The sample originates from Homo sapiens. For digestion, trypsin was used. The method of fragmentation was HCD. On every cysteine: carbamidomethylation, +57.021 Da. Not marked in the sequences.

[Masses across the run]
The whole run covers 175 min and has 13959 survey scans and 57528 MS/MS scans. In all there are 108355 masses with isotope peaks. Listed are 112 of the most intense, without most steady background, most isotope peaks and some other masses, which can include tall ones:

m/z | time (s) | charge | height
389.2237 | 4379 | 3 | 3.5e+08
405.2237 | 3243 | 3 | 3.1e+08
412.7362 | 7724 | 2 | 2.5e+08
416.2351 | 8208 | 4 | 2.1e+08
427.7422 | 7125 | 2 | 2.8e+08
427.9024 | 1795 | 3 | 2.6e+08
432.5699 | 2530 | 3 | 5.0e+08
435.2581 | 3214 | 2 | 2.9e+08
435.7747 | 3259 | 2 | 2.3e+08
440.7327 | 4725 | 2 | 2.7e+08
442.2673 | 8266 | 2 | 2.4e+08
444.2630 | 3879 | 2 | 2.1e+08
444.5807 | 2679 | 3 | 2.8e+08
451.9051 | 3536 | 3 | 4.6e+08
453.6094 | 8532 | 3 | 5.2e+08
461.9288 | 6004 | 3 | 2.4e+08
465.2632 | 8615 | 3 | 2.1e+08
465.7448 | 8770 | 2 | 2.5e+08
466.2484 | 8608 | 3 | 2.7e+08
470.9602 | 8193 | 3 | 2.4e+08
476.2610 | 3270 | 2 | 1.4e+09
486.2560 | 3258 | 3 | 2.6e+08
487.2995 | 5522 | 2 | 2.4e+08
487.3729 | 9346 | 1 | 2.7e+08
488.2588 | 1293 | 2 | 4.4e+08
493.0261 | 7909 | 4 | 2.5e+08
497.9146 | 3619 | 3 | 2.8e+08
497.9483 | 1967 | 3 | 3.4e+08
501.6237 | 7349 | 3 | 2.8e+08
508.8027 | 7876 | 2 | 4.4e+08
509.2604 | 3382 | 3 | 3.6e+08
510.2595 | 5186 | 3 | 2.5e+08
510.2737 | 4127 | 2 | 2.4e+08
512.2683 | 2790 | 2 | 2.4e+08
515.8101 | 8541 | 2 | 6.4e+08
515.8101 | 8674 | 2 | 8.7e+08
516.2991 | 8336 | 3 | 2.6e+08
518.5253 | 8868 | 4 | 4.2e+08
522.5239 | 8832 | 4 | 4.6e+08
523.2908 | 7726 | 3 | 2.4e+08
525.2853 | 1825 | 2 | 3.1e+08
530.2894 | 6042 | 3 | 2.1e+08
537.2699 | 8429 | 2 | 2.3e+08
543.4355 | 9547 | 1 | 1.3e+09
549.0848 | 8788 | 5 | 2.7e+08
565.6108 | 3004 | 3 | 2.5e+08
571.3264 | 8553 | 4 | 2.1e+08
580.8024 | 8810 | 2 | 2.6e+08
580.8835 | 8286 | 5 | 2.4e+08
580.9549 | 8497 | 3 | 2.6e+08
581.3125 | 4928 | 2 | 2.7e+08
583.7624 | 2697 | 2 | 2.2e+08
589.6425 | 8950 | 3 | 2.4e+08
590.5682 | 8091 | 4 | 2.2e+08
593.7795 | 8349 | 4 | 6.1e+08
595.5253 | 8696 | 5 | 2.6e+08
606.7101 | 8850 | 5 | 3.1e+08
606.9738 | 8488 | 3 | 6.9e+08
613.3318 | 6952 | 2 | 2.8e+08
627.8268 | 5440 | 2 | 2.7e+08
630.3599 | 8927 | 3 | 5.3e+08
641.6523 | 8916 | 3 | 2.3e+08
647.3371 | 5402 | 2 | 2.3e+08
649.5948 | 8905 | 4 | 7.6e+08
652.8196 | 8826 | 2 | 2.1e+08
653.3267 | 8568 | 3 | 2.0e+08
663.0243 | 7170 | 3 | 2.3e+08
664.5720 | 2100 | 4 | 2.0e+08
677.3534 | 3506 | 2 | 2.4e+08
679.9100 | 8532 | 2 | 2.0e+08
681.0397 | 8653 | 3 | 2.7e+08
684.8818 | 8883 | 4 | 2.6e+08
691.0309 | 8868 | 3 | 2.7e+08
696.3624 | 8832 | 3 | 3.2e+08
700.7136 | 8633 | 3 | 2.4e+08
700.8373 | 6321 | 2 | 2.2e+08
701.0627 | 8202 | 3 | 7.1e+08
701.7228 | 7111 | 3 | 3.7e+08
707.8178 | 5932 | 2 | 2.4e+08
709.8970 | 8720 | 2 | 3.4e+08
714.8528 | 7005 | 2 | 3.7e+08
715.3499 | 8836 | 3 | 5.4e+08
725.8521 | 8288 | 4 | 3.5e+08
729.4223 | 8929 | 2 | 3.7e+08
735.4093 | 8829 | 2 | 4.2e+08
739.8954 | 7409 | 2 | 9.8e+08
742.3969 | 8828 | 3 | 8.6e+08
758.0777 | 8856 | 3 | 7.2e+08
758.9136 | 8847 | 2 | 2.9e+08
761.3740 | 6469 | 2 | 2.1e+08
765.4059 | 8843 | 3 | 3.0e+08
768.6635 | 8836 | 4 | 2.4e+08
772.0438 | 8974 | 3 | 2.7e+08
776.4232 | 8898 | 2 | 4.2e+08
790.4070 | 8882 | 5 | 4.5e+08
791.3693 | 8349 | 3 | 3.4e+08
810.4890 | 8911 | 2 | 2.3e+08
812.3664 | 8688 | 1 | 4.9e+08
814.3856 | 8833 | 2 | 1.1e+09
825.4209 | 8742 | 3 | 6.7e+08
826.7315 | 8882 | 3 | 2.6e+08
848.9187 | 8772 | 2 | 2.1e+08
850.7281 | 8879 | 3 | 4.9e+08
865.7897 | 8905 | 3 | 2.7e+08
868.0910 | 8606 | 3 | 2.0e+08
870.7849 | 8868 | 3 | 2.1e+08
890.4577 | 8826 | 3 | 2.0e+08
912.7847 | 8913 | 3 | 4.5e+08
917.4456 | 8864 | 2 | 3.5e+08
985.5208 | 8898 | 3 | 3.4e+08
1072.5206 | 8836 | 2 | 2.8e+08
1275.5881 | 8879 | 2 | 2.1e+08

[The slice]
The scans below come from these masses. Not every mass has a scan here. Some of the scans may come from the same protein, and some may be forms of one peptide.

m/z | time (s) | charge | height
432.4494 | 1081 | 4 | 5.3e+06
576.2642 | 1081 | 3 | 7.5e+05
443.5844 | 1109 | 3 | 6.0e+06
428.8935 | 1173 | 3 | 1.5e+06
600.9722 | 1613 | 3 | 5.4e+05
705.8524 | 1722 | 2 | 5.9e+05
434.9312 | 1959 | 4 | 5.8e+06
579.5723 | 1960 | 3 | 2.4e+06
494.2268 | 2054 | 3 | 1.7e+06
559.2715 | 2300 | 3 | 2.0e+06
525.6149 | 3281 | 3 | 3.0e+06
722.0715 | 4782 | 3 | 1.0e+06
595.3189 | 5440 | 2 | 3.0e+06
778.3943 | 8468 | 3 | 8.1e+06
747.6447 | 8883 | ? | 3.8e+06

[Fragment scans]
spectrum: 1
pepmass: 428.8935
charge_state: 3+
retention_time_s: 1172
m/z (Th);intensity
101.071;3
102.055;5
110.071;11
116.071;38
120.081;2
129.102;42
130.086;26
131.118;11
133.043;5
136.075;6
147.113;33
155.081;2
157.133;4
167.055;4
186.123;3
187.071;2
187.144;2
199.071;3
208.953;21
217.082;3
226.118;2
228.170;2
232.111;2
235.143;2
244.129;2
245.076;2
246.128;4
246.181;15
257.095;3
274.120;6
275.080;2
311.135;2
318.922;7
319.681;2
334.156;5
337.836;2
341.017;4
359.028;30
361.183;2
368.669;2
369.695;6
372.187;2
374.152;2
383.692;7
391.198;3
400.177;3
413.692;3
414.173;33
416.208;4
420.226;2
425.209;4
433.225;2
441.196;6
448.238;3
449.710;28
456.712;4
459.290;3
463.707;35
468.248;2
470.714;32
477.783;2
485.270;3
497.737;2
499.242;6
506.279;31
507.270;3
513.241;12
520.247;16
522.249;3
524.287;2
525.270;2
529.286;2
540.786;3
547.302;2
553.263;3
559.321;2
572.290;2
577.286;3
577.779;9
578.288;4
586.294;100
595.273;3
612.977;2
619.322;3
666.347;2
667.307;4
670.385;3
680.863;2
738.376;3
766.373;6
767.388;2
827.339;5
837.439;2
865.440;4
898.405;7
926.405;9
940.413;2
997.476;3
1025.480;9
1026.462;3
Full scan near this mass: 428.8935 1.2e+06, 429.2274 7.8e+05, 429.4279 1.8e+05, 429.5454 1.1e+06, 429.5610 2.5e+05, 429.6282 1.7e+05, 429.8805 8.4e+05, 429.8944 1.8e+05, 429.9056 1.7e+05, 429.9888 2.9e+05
Assignment: ICVRHCNVVK 0.99
Protein: Talin-2 (TLN2, Q9Y4G6)
Fragment ions: 110.071 = imm H, 129.102 = y1-H2O, 130.086 = y1-NH3, 133.043 = imm C(cam), 147.113 = y1, 228.170 = y2-H2O, 246.128 = a2, 246.181 = y2, 274.120 = b2, 391.198 = y9³⁺, 413.692 = b6²⁺, 416.208 = internal-CVR, 459.290 = y4, 470.714 = b7²⁺, 506.279 = y8²⁺, 520.247 = b8²⁺, 529.286 = b4, 553.263 = internal-CVRH, 577.779 = y9-NH3²⁺, 586.294 = y9²⁺, 619.322 = y5, 666.347 = b5, 940.413 = b7

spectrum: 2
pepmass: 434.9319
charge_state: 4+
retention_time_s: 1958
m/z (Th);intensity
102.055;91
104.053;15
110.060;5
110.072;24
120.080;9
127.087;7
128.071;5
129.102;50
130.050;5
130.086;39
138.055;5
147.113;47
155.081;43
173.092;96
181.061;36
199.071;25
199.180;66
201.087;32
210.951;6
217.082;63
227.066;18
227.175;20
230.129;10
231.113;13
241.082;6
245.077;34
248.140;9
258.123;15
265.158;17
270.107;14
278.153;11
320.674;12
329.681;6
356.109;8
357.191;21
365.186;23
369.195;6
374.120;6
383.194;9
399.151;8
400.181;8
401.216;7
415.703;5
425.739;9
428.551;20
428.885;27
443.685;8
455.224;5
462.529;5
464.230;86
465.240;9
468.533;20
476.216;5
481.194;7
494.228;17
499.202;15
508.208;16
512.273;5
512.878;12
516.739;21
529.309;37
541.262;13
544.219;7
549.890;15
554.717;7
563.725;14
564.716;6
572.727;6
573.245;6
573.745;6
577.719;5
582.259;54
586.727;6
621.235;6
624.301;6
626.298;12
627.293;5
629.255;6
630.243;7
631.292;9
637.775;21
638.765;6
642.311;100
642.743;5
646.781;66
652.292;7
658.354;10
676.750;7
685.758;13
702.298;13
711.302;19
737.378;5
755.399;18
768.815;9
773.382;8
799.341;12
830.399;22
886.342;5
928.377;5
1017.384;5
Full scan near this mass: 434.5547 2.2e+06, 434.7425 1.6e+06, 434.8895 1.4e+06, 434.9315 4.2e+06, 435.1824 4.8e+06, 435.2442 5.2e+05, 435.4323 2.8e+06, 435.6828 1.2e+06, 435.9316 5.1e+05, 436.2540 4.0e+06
Assignment: AEDEEMNRMHESMK 0.99
Protein: Guanine nucleotide-binding protein G(i) subunit alpha-1 (GNAI1, P63096) (or a close relative)
Fragment ions: 102.055 = imm E, 104.053 = imm M, 110.072 = imm H, 129.102 = y1-H2O, 130.086 = y1-NH3, 147.113 = y1, 173.092 = a2, 201.087 = b2, 278.153 = y2, 356.109 = internal-EDE-H2O, 365.186 = y3, 374.120 = internal-EDE, 476.216 = y4-H2O, 494.228 = y4, 512.878 = y12³⁺, 516.739 = y8²⁺, 573.745 = y9-NH3²⁺, 582.259 = y9²⁺, 631.292 = y5, 637.775 = y10-H2O²⁺, 646.781 = y10²⁺, 702.298 = y11-H2O²⁺, 711.302 = y11²⁺, 768.815 = y12²⁺

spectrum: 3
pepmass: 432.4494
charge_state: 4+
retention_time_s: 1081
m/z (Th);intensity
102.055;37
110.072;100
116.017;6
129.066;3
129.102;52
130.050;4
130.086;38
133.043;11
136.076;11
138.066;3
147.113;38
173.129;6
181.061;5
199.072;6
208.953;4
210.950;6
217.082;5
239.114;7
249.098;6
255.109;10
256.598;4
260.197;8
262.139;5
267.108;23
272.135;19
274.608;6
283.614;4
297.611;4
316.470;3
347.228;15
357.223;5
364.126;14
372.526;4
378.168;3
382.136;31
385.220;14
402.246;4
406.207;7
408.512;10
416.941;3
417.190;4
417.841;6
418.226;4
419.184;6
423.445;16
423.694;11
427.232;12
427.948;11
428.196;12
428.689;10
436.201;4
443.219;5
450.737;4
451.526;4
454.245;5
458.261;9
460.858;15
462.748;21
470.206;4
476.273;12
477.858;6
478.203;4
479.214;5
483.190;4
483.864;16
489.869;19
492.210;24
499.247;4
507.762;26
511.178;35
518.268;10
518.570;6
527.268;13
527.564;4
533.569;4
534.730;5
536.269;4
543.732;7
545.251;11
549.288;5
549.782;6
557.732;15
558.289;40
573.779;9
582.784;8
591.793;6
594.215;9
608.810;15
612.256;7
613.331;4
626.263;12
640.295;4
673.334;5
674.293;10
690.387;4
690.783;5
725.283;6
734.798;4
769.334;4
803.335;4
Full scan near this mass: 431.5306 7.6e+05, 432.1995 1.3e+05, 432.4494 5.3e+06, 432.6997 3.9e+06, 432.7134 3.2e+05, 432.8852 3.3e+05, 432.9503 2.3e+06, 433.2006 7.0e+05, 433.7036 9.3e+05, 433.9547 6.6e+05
Assignment: HEDETTNRMHESLK 0.99
Protein: a variant or close relative of Guanine nucleotide-binding protein G(i) subunit alpha-1 (GNAI1, P63096)
Fragment ions: 102.055 = imm E, 110.072 = imm H, 129.102 = y1-H2O, 130.086 = y1-NH3, 147.113 = y1, 199.072 = internal-ES-H2O, 217.082 = internal-ES, 239.114 = a2, 249.098 = b2-H2O, 260.197 = y2, 267.108 = b2, 297.611 = b5-H2O²⁺, 347.228 = y3, 364.126 = b3-H2O, 372.526 = y9³⁺, 382.136 = b3, 406.207 = y10³⁺, 417.841 = b10³⁺, 427.948 = precursor-H2O⁴⁺, 428.196 = precursor-NH3⁴⁺, 450.737 = y7²⁺, 458.261 = y4-H2O, 460.858 = b11³⁺, 476.273 = y4, 489.869 = b12³⁺, 492.210 = b8²⁺, 499.247 = y8-NH3²⁺, 507.762 = y8²⁺, 511.178 = b4, 527.564 = b13³⁺, 557.732 = b9²⁺, 558.289 = y9²⁺, 594.215 = b5-H2O, 608.810 = y10²⁺, 613.331 = y5, 626.263 = b10²⁺, 673.334 = y11²⁺, 690.783 = b11²⁺

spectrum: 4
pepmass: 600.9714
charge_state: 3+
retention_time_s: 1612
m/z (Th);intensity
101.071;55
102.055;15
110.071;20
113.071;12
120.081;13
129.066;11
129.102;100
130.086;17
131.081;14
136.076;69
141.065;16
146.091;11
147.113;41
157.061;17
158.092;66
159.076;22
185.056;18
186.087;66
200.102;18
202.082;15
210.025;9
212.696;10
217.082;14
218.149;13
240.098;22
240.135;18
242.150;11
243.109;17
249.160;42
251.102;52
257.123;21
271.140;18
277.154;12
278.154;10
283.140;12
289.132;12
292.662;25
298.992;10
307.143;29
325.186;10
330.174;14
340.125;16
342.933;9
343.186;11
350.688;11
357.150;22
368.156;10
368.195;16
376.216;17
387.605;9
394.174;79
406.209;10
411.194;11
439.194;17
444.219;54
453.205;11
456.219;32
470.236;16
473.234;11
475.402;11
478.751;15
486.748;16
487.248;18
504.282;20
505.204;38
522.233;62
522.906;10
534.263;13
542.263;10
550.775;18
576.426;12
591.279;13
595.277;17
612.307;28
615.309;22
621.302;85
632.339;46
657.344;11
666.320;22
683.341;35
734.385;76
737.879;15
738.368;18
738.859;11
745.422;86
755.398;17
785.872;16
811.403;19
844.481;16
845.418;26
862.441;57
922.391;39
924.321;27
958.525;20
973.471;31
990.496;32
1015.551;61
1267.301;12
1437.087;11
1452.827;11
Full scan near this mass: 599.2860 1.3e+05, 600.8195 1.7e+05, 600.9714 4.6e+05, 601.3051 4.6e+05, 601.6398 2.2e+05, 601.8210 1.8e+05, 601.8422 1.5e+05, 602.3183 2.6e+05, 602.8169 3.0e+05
Assignment: SNKNPAAQQQLVQSCK 0.99
Protein: Talin-2 (TLN2, Q9Y4G6)
Fragment ions: 101.071 = imm Q, 129.102 = y1-H2O, 130.086 = y1-NH3, 147.113 = y1, 185.056 = b2-NH3, 202.082 = b2, 240.135 = internal-PAA, 271.140 = b5²⁺, 283.140 = internal-NPA, 289.132 = y2-H2O, 307.143 = y2, 330.174 = b3, 368.195 = internal-PAAQ, 394.174 = y3, 406.209 = b8²⁺, 444.219 = b4, 456.219 = internal-AQQQ, 470.236 = b9²⁺, 486.748 = y8-H2O²⁺, 487.248 = y8-H2O²⁺ M+1, 505.204 = y4-NH3, 522.233 = y4, 534.263 = b10²⁺, 550.775 = y9-H2O²⁺, 595.277 = b6-NH3, 612.307 = b6, 621.302 = y5, 666.320 = b7-NH3, 683.341 = b7, 734.385 = y6, 811.403 = b8, 845.418 = y7-NH3, 862.441 = y7, 973.471 = y8-NH3, 990.496 = y8

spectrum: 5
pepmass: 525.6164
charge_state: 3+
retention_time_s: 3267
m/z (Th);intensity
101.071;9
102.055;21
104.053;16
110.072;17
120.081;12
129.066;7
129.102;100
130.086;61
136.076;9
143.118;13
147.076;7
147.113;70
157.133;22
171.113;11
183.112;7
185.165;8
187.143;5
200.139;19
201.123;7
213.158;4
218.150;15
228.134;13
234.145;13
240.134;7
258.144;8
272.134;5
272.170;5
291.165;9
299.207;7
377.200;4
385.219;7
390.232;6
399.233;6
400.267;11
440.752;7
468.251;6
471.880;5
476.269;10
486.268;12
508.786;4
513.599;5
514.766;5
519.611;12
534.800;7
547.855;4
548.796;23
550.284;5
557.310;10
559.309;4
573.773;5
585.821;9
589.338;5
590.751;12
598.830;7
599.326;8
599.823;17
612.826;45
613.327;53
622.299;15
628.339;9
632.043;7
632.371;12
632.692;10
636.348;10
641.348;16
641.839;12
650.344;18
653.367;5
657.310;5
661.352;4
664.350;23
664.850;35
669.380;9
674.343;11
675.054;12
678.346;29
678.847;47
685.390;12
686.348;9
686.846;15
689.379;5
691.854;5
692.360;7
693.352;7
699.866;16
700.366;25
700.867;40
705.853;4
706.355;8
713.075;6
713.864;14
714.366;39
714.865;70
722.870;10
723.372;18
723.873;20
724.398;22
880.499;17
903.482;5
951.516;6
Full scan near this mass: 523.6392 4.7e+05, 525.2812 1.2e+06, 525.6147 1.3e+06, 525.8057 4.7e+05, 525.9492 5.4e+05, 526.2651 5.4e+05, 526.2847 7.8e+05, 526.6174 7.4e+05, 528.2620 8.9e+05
Assignment: RELIECARAVTEK 0.95
Protein: Talin-2 (TLN2, Q9Y4G6)
Fragment ions: 102.055 = imm E, 129.102 = y1-H2O, 130.086 = y1-NH3, 147.113 = y1, 258.144 = y2-H2O, 377.200 = y3, 399.233 = b3, 476.269 = y4, 514.766 = b8²⁺, 519.611 = precursor-H2O³⁺, 550.284 = b9²⁺, 599.823 = b10²⁺, 650.344 = b11²⁺, 685.390 = y6-H2O, 700.867 = y12-H2O²⁺, 705.853 = b12-H2O²⁺, 706.355 = b12-NH3²⁺, 714.865 = b12²⁺

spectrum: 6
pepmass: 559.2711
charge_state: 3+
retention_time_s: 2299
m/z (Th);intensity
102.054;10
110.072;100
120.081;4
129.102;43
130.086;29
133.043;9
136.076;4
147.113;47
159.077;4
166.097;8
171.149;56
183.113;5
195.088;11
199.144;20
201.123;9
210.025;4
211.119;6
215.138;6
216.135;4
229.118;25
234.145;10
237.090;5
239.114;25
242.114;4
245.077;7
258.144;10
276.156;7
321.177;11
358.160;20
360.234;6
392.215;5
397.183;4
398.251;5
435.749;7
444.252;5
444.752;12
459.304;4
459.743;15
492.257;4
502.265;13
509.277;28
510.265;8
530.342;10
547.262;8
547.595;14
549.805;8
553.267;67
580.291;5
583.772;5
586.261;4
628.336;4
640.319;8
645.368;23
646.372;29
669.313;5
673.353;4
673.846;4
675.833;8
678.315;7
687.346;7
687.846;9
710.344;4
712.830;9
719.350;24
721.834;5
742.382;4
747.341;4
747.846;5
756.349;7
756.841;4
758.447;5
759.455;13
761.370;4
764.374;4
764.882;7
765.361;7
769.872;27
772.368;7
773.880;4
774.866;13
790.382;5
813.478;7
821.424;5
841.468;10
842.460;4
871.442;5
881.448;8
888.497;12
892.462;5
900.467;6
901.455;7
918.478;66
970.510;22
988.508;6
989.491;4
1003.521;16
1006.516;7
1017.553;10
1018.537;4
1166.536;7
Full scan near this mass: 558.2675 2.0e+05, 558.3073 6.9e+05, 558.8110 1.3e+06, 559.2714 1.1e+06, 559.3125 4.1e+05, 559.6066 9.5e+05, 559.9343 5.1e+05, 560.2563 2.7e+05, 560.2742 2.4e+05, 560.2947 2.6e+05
Assignment: HTSALCNACRIASSK 0.99
Protein: Talin-2 (TLN2, Q9Y4G6)
Fragment ions: 110.072 = imm H, 129.102 = y1-H2O, 130.086 = y1-NH3, 133.043 = imm C(cam), 147.113 = y1, 211.119 = a2, 216.135 = y2-H2O, 234.145 = y2, 239.114 = b2, 321.177 = y3, 392.215 = y4, 397.183 = b4, 492.257 = b5-H2O, 510.265 = b5, 553.267 = precursor-H2O³⁺, 583.772 = y10²⁺, 586.261 = b10²⁺, 640.319 = y11²⁺, 669.313 = b12-H2O²⁺, 675.833 = y12²⁺, 678.315 = b12²⁺, 710.344 = y13-H2O²⁺, 712.830 = b13-H2O²⁺, 719.350 = y13²⁺, 721.834 = b13²⁺, 756.349 = b14-H2O²⁺, 756.841 = b14-NH3²⁺, 761.370 = y14-NH3²⁺, 765.361 = b14²⁺, 769.872 = y14²⁺, 821.424 = y7, 892.462 = y8, 988.508 = y9-H2O, 989.491 = y9-NH3, 1006.516 = y9, 1166.536 = y10

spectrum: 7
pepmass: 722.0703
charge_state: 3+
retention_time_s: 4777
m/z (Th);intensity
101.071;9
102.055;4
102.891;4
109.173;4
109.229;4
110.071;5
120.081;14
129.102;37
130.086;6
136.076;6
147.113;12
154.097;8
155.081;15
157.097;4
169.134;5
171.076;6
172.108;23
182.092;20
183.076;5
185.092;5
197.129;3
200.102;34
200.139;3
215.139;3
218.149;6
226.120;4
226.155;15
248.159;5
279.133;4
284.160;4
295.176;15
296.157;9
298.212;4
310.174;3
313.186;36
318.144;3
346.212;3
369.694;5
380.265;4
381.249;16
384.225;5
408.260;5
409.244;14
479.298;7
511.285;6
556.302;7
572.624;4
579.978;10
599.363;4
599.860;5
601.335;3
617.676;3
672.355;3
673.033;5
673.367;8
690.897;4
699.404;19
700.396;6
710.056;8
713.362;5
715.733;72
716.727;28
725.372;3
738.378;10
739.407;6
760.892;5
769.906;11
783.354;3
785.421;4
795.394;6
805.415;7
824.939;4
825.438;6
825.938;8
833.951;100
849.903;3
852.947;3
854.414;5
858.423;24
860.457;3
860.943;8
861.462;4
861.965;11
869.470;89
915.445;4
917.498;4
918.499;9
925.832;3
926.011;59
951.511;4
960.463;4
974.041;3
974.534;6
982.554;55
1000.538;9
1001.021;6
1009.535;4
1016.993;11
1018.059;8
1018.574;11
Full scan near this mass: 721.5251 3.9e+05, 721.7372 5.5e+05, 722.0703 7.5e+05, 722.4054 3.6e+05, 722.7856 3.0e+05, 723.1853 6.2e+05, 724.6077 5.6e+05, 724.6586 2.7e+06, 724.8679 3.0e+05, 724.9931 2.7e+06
Assignment: QALIAPGDAERQQRLAQVAK at M+1 0.99
Protein: Talin-2 (TLN2, Q9Y4G6)
Fragment ions: 101.071 = a1, 102.055 = imm E, 129.102 = y1-H2O, 130.086 = y1-NH3, 147.113 = y1, 155.081 = internal-PG, 172.108 = a2, 182.092 = b2-H2O, 183.076 = b2-NH3, 200.102 = b2, 200.139 = y2-H2O, 218.149 = y2, 226.120 = internal-APG, 295.176 = b3-H2O, 296.157 = b3-NH3, 298.212 = internal-ALI, 313.186 = b3, 408.260 = b4-H2O, 409.244 = b4-NH3, 479.298 = b5-H2O, 599.363 = y10²⁺, 599.860 = y10²⁺ M+1, 617.676 = y17³⁺, 699.404 = y12²⁺, 715.733 = precursor-H2O³⁺, 785.421 = y14²⁺, 824.939 = y15-H2O²⁺, 825.438 = y15-NH3²⁺, 825.938 = y15-NH3²⁺ M+1, 833.951 = y15²⁺, 860.457 = y16-H2O²⁺, 869.470 = y16²⁺, 917.498 = y17-NH3²⁺, 926.011 = y17²⁺, 974.041 = y18-NH3²⁺, 982.554 = y18²⁺, 1000.538 = b19-NH3²⁺

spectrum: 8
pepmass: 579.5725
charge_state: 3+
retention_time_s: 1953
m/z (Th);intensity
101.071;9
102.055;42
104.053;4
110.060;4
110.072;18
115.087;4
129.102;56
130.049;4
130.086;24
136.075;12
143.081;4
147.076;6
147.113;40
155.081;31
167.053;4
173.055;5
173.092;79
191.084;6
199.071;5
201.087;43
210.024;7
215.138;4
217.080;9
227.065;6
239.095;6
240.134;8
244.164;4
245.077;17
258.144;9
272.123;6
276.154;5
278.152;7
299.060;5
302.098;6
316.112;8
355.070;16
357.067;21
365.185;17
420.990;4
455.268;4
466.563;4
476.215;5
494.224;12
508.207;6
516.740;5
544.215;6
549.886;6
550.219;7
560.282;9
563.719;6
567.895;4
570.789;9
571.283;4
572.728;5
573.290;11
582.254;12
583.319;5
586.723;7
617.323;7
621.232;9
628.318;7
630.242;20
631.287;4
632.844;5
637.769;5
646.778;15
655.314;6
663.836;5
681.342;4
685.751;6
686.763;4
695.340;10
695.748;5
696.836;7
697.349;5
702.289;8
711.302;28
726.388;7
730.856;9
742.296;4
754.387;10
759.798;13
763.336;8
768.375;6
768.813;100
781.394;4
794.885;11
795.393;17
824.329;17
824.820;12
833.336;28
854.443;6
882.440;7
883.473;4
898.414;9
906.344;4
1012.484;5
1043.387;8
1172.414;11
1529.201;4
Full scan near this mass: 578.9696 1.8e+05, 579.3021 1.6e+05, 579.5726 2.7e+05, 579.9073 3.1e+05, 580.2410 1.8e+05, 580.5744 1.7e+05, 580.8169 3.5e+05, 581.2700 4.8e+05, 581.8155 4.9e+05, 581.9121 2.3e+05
The same neutral mass as scan 2, in a different charge state and at about the same time. Shared peaks include scan 2's y3, y4, y5, y8²⁺, y9²⁺, y10²⁺, y11²⁺ and y12²⁺.
Assignment: AEDEEMNRMHESMK 0.99
Protein: Guanine nucleotide-binding protein G(i) subunit alpha-1 (GNAI1, P63096) (or a close relative)
Fragment ions: 102.055 = imm E, 104.053 = imm M, 110.072 = imm H, 129.102 = y1-H2O, 130.086 = y1-NH3, 147.113 = y1, 173.092 = a2, 199.071 = internal-ES-H2O, 201.087 = b2, 217.080 = internal-ES, 227.065 = internal-ED-H2O, 245.077 = internal-ED, 278.152 = y2, 316.112 = b3, 365.185 = y3, 476.215 = y4-H2O, 494.224 = y4, 516.740 = y8²⁺, 582.254 = y9²⁺, 631.287 = y5, 637.769 = y10-H2O²⁺, 646.778 = y10²⁺, 686.763 = b11²⁺, 702.289 = y11-H2O²⁺, 711.302 = y11²⁺, 759.798 = y12-H2O²⁺, 768.813 = y12²⁺, 824.329 = y13-H2O²⁺, 824.820 = y13-NH3²⁺, 833.336 = y13²⁺

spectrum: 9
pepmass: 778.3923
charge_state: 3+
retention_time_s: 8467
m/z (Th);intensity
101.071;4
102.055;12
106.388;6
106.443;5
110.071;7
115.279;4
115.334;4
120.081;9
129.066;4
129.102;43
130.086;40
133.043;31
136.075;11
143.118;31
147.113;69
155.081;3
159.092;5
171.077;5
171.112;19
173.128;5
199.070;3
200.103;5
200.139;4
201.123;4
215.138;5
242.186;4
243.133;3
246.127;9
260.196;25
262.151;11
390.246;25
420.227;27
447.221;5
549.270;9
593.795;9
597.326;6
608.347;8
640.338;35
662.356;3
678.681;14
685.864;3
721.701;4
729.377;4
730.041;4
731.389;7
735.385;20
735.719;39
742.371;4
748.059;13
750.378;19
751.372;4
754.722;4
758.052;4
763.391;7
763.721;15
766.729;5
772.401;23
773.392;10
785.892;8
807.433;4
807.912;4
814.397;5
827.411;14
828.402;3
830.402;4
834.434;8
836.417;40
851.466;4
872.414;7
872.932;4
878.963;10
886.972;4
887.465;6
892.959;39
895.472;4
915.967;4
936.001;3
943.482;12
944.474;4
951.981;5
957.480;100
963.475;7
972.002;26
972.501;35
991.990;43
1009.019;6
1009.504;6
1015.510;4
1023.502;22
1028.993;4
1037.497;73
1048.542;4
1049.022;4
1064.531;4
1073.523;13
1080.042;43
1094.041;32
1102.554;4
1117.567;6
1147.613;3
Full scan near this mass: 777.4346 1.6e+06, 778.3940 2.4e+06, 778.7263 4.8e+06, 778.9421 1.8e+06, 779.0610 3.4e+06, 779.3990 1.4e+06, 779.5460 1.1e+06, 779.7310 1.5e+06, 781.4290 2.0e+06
Assignment: AVEDEATRGTRALEATIECIK 0.90
Protein: Talin-2 (TLN2, Q9Y4G6)
Fragment ions: 102.055 = imm E, 129.102 = y1-H2O, 130.086 = y1-NH3, 133.043 = imm C(cam), 143.118 = a2, 147.113 = y1, 171.112 = b2, 215.138 = internal-TI, 242.186 = y2-H2O, 243.133 = internal-LE, 260.196 = y2, 420.227 = y3, 549.270 = y4, 593.795 = b11²⁺, 662.356 = y5, 678.681 = y18³⁺, 685.864 = b13²⁺, 731.389 = y13²⁺, 750.378 = b14²⁺, 763.391 = y6, 772.401 = precursor-H2O³⁺, 785.892 = b15²⁺, 827.411 = b16-H2O²⁺, 834.434 = y7, 836.417 = b16²⁺, 872.414 = b8, 886.972 = y16-NH3²⁺, 892.959 = b17²⁺, 895.472 = y16²⁺, 957.480 = b18²⁺, 963.475 = y8, 1028.993 = b19-NH3²⁺, 1037.497 = b19²⁺, 1073.523 = y19-NH3²⁺, 1094.041 = b20²⁺, 1147.613 = y10

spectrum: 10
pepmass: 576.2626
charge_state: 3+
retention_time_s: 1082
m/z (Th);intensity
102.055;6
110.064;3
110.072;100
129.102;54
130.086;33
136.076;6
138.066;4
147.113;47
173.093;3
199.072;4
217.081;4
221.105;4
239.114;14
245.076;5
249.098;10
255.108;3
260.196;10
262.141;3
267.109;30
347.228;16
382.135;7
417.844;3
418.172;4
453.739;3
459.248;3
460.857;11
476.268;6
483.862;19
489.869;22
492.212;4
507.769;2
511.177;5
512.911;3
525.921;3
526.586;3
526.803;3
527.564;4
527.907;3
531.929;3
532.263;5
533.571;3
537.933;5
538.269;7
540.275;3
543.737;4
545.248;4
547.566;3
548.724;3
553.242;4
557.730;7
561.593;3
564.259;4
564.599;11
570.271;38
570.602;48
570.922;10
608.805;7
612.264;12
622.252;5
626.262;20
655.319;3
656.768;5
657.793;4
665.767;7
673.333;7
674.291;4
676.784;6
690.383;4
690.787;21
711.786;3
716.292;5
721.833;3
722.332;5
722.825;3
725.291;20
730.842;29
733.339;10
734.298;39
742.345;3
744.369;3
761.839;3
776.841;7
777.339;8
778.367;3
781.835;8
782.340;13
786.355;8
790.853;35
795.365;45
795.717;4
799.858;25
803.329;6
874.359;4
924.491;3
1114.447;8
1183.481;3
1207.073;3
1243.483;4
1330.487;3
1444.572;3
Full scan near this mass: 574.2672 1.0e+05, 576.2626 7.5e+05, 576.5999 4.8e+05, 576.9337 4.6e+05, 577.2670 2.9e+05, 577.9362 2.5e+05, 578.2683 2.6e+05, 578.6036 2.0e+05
The same neutral mass as scan 3, in a different charge state and at about the same time. The peaks in common include scan 3's b10²⁺, b11²⁺, y1, y2, y3, y4, y10²⁺ and y11²⁺.
Assignment: HEDETTNRMHESLK 0.99
Protein: a variant or close relative of Guanine nucleotide-binding protein G(i) subunit alpha-1 (GNAI1, P63096)
Fragment ions: 102.055 = imm E, 110.072 = imm H, 129.102 = y1-H2O, 130.086 = y1-NH3, 147.113 = y1, 199.072 = internal-ES-H2O, 217.081 = internal-ES, 239.114 = a2, 245.076 = internal-ED, 249.098 = b2-H2O, 260.196 = y2, 267.109 = b2, 347.228 = y3, 382.135 = b3, 459.248 = y4-NH3, 476.268 = y4, 492.212 = b8²⁺, 511.177 = b4, 548.724 = b9-H2O²⁺, 557.730 = b9²⁺, 608.805 = y10²⁺, 626.262 = b10²⁺, 673.333 = y11²⁺, 690.787 = b11²⁺, 721.833 = y12-H2O²⁺, 722.332 = y12-NH3²⁺, 725.291 = b12-H2O²⁺, 730.842 = y12²⁺, 734.298 = b12²⁺, 744.369 = y6, 781.835 = b13-H2O²⁺, 782.340 = b13-H2O²⁺ M+1, 786.355 = y13-H2O²⁺, 795.365 = y13²⁺, 1114.447 = b9

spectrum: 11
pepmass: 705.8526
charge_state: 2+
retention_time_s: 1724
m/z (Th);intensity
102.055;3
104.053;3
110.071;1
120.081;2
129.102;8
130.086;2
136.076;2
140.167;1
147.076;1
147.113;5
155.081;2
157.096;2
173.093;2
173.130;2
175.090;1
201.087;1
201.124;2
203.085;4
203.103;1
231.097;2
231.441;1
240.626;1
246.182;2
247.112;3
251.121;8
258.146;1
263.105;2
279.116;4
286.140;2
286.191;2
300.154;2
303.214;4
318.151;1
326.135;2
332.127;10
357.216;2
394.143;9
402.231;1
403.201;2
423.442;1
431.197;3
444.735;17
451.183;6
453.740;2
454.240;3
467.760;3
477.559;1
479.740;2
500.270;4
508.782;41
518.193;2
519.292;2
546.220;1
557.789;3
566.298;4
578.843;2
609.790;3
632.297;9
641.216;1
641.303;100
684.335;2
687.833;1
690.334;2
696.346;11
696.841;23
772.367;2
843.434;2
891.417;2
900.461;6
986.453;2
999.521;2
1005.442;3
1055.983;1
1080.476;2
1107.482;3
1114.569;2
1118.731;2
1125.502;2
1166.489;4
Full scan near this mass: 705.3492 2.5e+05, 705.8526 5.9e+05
Assignment: MFDVGGQRSERK at M+1 0.99
Protein: Guanine nucleotide-binding protein G(i) subunit alpha-1 (GNAI1, P63096) (or a close relative)
Fragment ions: 102.055 = imm E, 104.053 = imm M, 120.081 = imm F, 129.102 = y1-H2O, 130.086 = y1-NH3, 147.113 = y1, 251.121 = a2, 279.116 = b2, 286.191 = y2-NH3, 303.214 = y2, 394.143 = b3, 402.231 = y6²⁺, 500.270 = y9-NH3²⁺, 508.782 = y9²⁺, 519.292 = y4, 557.789 = y10-NH3²⁺, 566.298 = y10²⁺, 632.297 = b11²⁺, 696.346 = precursor-H2O²⁺, 696.841 = precursor-NH3²⁺, 843.434 = y7-NH3, 891.417 = b8, 900.461 = y8-NH3, 999.521 = y9-NH3, 1107.482 = b10, 1114.569 = y10-NH3

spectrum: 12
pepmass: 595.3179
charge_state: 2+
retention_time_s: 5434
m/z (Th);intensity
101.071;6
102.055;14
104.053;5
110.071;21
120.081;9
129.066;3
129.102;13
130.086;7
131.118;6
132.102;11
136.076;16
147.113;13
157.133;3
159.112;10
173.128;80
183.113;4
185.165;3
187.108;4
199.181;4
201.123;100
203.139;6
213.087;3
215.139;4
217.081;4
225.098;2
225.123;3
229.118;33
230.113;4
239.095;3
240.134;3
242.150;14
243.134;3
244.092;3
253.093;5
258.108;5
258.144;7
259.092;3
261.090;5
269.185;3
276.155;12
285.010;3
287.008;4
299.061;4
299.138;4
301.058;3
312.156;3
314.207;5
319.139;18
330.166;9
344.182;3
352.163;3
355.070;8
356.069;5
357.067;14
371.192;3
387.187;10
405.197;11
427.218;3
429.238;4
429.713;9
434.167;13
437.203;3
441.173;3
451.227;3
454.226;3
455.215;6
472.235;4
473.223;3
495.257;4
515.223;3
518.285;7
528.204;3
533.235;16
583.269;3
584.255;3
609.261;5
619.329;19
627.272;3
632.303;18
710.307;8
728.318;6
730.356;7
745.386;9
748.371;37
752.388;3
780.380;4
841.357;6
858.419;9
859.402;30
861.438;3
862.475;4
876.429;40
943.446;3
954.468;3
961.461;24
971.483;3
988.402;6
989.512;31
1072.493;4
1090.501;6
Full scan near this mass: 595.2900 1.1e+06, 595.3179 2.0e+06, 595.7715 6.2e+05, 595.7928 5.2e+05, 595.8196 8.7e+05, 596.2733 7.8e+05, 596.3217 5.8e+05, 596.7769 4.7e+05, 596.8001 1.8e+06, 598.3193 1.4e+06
Assignment: SLIQETIEEK 0.99
Protein: Talin-2 (TLN2, Q9Y4G6)
Fragment ions: 101.071 = imm Q, 102.055 = imm E, 129.102 = y1-H2O, 130.086 = y1-NH3, 147.113 = y1, 173.128 = a2, 183.113 = b2-H2O, 201.123 = b2, 215.139 = internal-TI, 225.123 = internal-IE-H2O, 230.113 = internal-QE-CO, 242.150 = internal-IQ, 243.134 = internal-IE, 258.108 = internal-QE, 258.144 = y2-H2O, 259.092 = internal-EE, 276.155 = y2, 314.207 = b3, 344.182 = internal-ETI, 371.192 = internal-IQE, 387.187 = y3-H2O, 405.197 = y3, 429.713 = y7-H2O²⁺, 473.223 = internal-ETIE, 495.257 = y8²⁺, 518.285 = y4, 619.329 = y5, 730.356 = y6-H2O, 748.371 = y6, 858.419 = y7-H2O, 859.402 = y7-NH3, 876.429 = y7, 989.512 = y8

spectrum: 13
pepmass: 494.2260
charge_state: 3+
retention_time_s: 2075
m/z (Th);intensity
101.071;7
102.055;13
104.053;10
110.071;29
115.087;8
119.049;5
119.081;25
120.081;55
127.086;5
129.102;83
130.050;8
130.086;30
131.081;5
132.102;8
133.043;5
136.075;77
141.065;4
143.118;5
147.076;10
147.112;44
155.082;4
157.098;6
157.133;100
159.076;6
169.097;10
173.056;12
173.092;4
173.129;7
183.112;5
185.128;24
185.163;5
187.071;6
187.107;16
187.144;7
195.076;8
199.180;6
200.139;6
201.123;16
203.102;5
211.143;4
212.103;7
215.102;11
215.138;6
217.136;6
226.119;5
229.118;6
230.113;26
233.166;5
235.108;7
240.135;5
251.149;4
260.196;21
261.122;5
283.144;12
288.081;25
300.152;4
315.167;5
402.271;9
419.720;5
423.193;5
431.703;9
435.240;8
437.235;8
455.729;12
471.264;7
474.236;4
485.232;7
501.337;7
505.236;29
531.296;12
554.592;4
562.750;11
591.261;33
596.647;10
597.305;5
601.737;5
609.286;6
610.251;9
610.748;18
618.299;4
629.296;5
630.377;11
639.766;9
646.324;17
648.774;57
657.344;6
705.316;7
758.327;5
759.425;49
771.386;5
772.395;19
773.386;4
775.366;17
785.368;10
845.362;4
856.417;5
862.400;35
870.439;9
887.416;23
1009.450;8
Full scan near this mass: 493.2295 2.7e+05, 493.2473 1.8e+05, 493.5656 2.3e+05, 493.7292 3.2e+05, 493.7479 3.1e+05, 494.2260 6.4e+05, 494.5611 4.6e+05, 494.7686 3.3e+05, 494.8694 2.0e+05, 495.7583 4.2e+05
Assignment: ALDGDFSEDNRNK 0.99
Protein: Talin-2 (TLN2, Q9Y4G6)
Fragment ions: 102.055 = imm E, 120.081 = imm F, 129.102 = y1-H2O, 130.086 = y1-NH3, 131.081 = y2²⁺, 147.112 = y1, 157.133 = a2, 185.128 = b2, 288.081 = internal-DGD, 300.152 = b3, 423.193 = y7-NH3²⁺, 431.703 = y7²⁺, 505.236 = y8²⁺, 531.296 = y4, 562.750 = y9²⁺, 591.261 = y10²⁺, 629.296 = y5-NH3, 639.766 = y11-H2O²⁺, 646.324 = y5, 648.774 = y11²⁺, 705.316 = y12²⁺, 775.366 = y6, 862.400 = y7
Likely co-fragmented peptide: TQEEVAALK (2+, m/z 494.77): 230.113 = b2, 260.196 = y2, 402.271 = y4, 501.337 = y5, 630.377 = y6, 759.425 = y7

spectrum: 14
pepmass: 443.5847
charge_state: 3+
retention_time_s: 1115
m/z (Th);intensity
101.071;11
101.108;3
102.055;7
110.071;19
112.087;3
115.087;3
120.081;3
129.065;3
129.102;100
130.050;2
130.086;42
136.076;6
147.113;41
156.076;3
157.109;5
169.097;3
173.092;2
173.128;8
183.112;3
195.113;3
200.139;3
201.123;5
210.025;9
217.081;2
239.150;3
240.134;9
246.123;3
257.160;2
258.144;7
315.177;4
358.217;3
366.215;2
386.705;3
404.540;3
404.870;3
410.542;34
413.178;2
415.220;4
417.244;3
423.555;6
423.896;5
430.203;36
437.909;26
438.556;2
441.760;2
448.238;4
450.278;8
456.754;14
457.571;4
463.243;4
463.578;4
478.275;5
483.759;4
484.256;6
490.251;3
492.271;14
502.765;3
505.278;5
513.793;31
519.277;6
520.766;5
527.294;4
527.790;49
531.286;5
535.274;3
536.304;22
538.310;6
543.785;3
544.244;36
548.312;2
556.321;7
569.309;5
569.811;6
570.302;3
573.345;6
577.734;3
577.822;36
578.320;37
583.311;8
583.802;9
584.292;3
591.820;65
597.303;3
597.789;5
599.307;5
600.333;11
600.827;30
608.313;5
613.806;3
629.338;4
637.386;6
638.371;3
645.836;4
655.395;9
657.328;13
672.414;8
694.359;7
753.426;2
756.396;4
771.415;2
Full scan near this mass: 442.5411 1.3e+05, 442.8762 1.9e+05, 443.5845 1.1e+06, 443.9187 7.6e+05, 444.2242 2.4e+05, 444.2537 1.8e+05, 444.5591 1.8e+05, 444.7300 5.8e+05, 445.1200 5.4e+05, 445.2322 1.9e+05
Assignment: RASDNLVRAAQK 0.99
Protein: Talin-2 (TLN2, Q9Y4G6)
Fragment ions: 101.071 = imm Q, 101.108 = imm K, 112.087 = imm R-NH3, 129.102 = y1-H2O, 130.086 = y1-NH3, 147.113 = y1, 257.160 = y2-H2O, 258.144 = y2-NH3, 315.177 = b3, 413.178 = b4-NH3, 417.244 = y4, 430.203 = b4, 437.909 = precursor-NH3³⁺, 441.760 = y8-NH3²⁺, 448.238 = b8-NH3²⁺, 450.278 = y8²⁺, 456.754 = b8²⁺, 483.759 = b9-NH3²⁺, 492.271 = b9²⁺, 519.277 = b10-NH3²⁺, 527.790 = b10²⁺, 544.244 = b5, 556.321 = y5-NH3, 573.345 = y5, 577.822 = y11-H2O²⁺, 578.320 = y11-H2O²⁺ M+1, 583.311 = b11-NH3²⁺, 591.820 = b11²⁺, 629.338 = a6, 655.395 = y6-NH3, 657.328 = b6, 672.414 = y6, 756.396 = b7

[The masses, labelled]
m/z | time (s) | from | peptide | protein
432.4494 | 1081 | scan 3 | HEDETTNRMHESLK | a variant or close relative of GNAI1
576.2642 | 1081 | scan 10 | HEDETTNRMHESLK | a variant or close relative of GNAI1
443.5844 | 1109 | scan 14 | RASDNLVRAAQK | TLN2
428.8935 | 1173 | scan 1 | ICVRHCNVVK | TLN2
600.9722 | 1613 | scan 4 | SNKNPAAQQQLVQSCK | TLN2
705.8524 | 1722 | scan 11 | MFDVGGQRSERK at M+1 | GNAI1 (or a close relative)
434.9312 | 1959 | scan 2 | AEDEEMNRMHESMK | GNAI1 (or a close relative)
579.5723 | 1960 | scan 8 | AEDEEMNRMHESMK | GNAI1 (or a close relative)
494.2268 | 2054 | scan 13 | ALDGDFSEDNRNK | TLN2
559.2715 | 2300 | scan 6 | HTSALCNACRIASSK | TLN2
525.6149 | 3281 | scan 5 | RELIECARAVTEK | TLN2
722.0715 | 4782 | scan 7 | QALIAPGDAERQQRLAQVAK at M+1 | TLN2
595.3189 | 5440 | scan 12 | SLIQETIEEK | TLN2
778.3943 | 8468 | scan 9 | AVEDEATRGTRALEATIECIK | TLN2
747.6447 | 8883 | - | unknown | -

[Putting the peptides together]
- Scans 1, 4, 5, 6, 7, 9, 12, 13 and 14: 9 peptides of Talin-2 (TLN2, Q9Y4G6). These scans cover residues 8-17, 130-139, 944-959, 1173-1192, 1503-1517, 1547-1559, 1949-1961, 2135-2155 and 2466-2477 of its 2542 residues.
- Scans 2, 3, 8, 10 and 11: 3 peptides of Guanine nucleotide-binding protein G(i) subunit alpha-1 (GNAI1, P63096) or of its close relatives.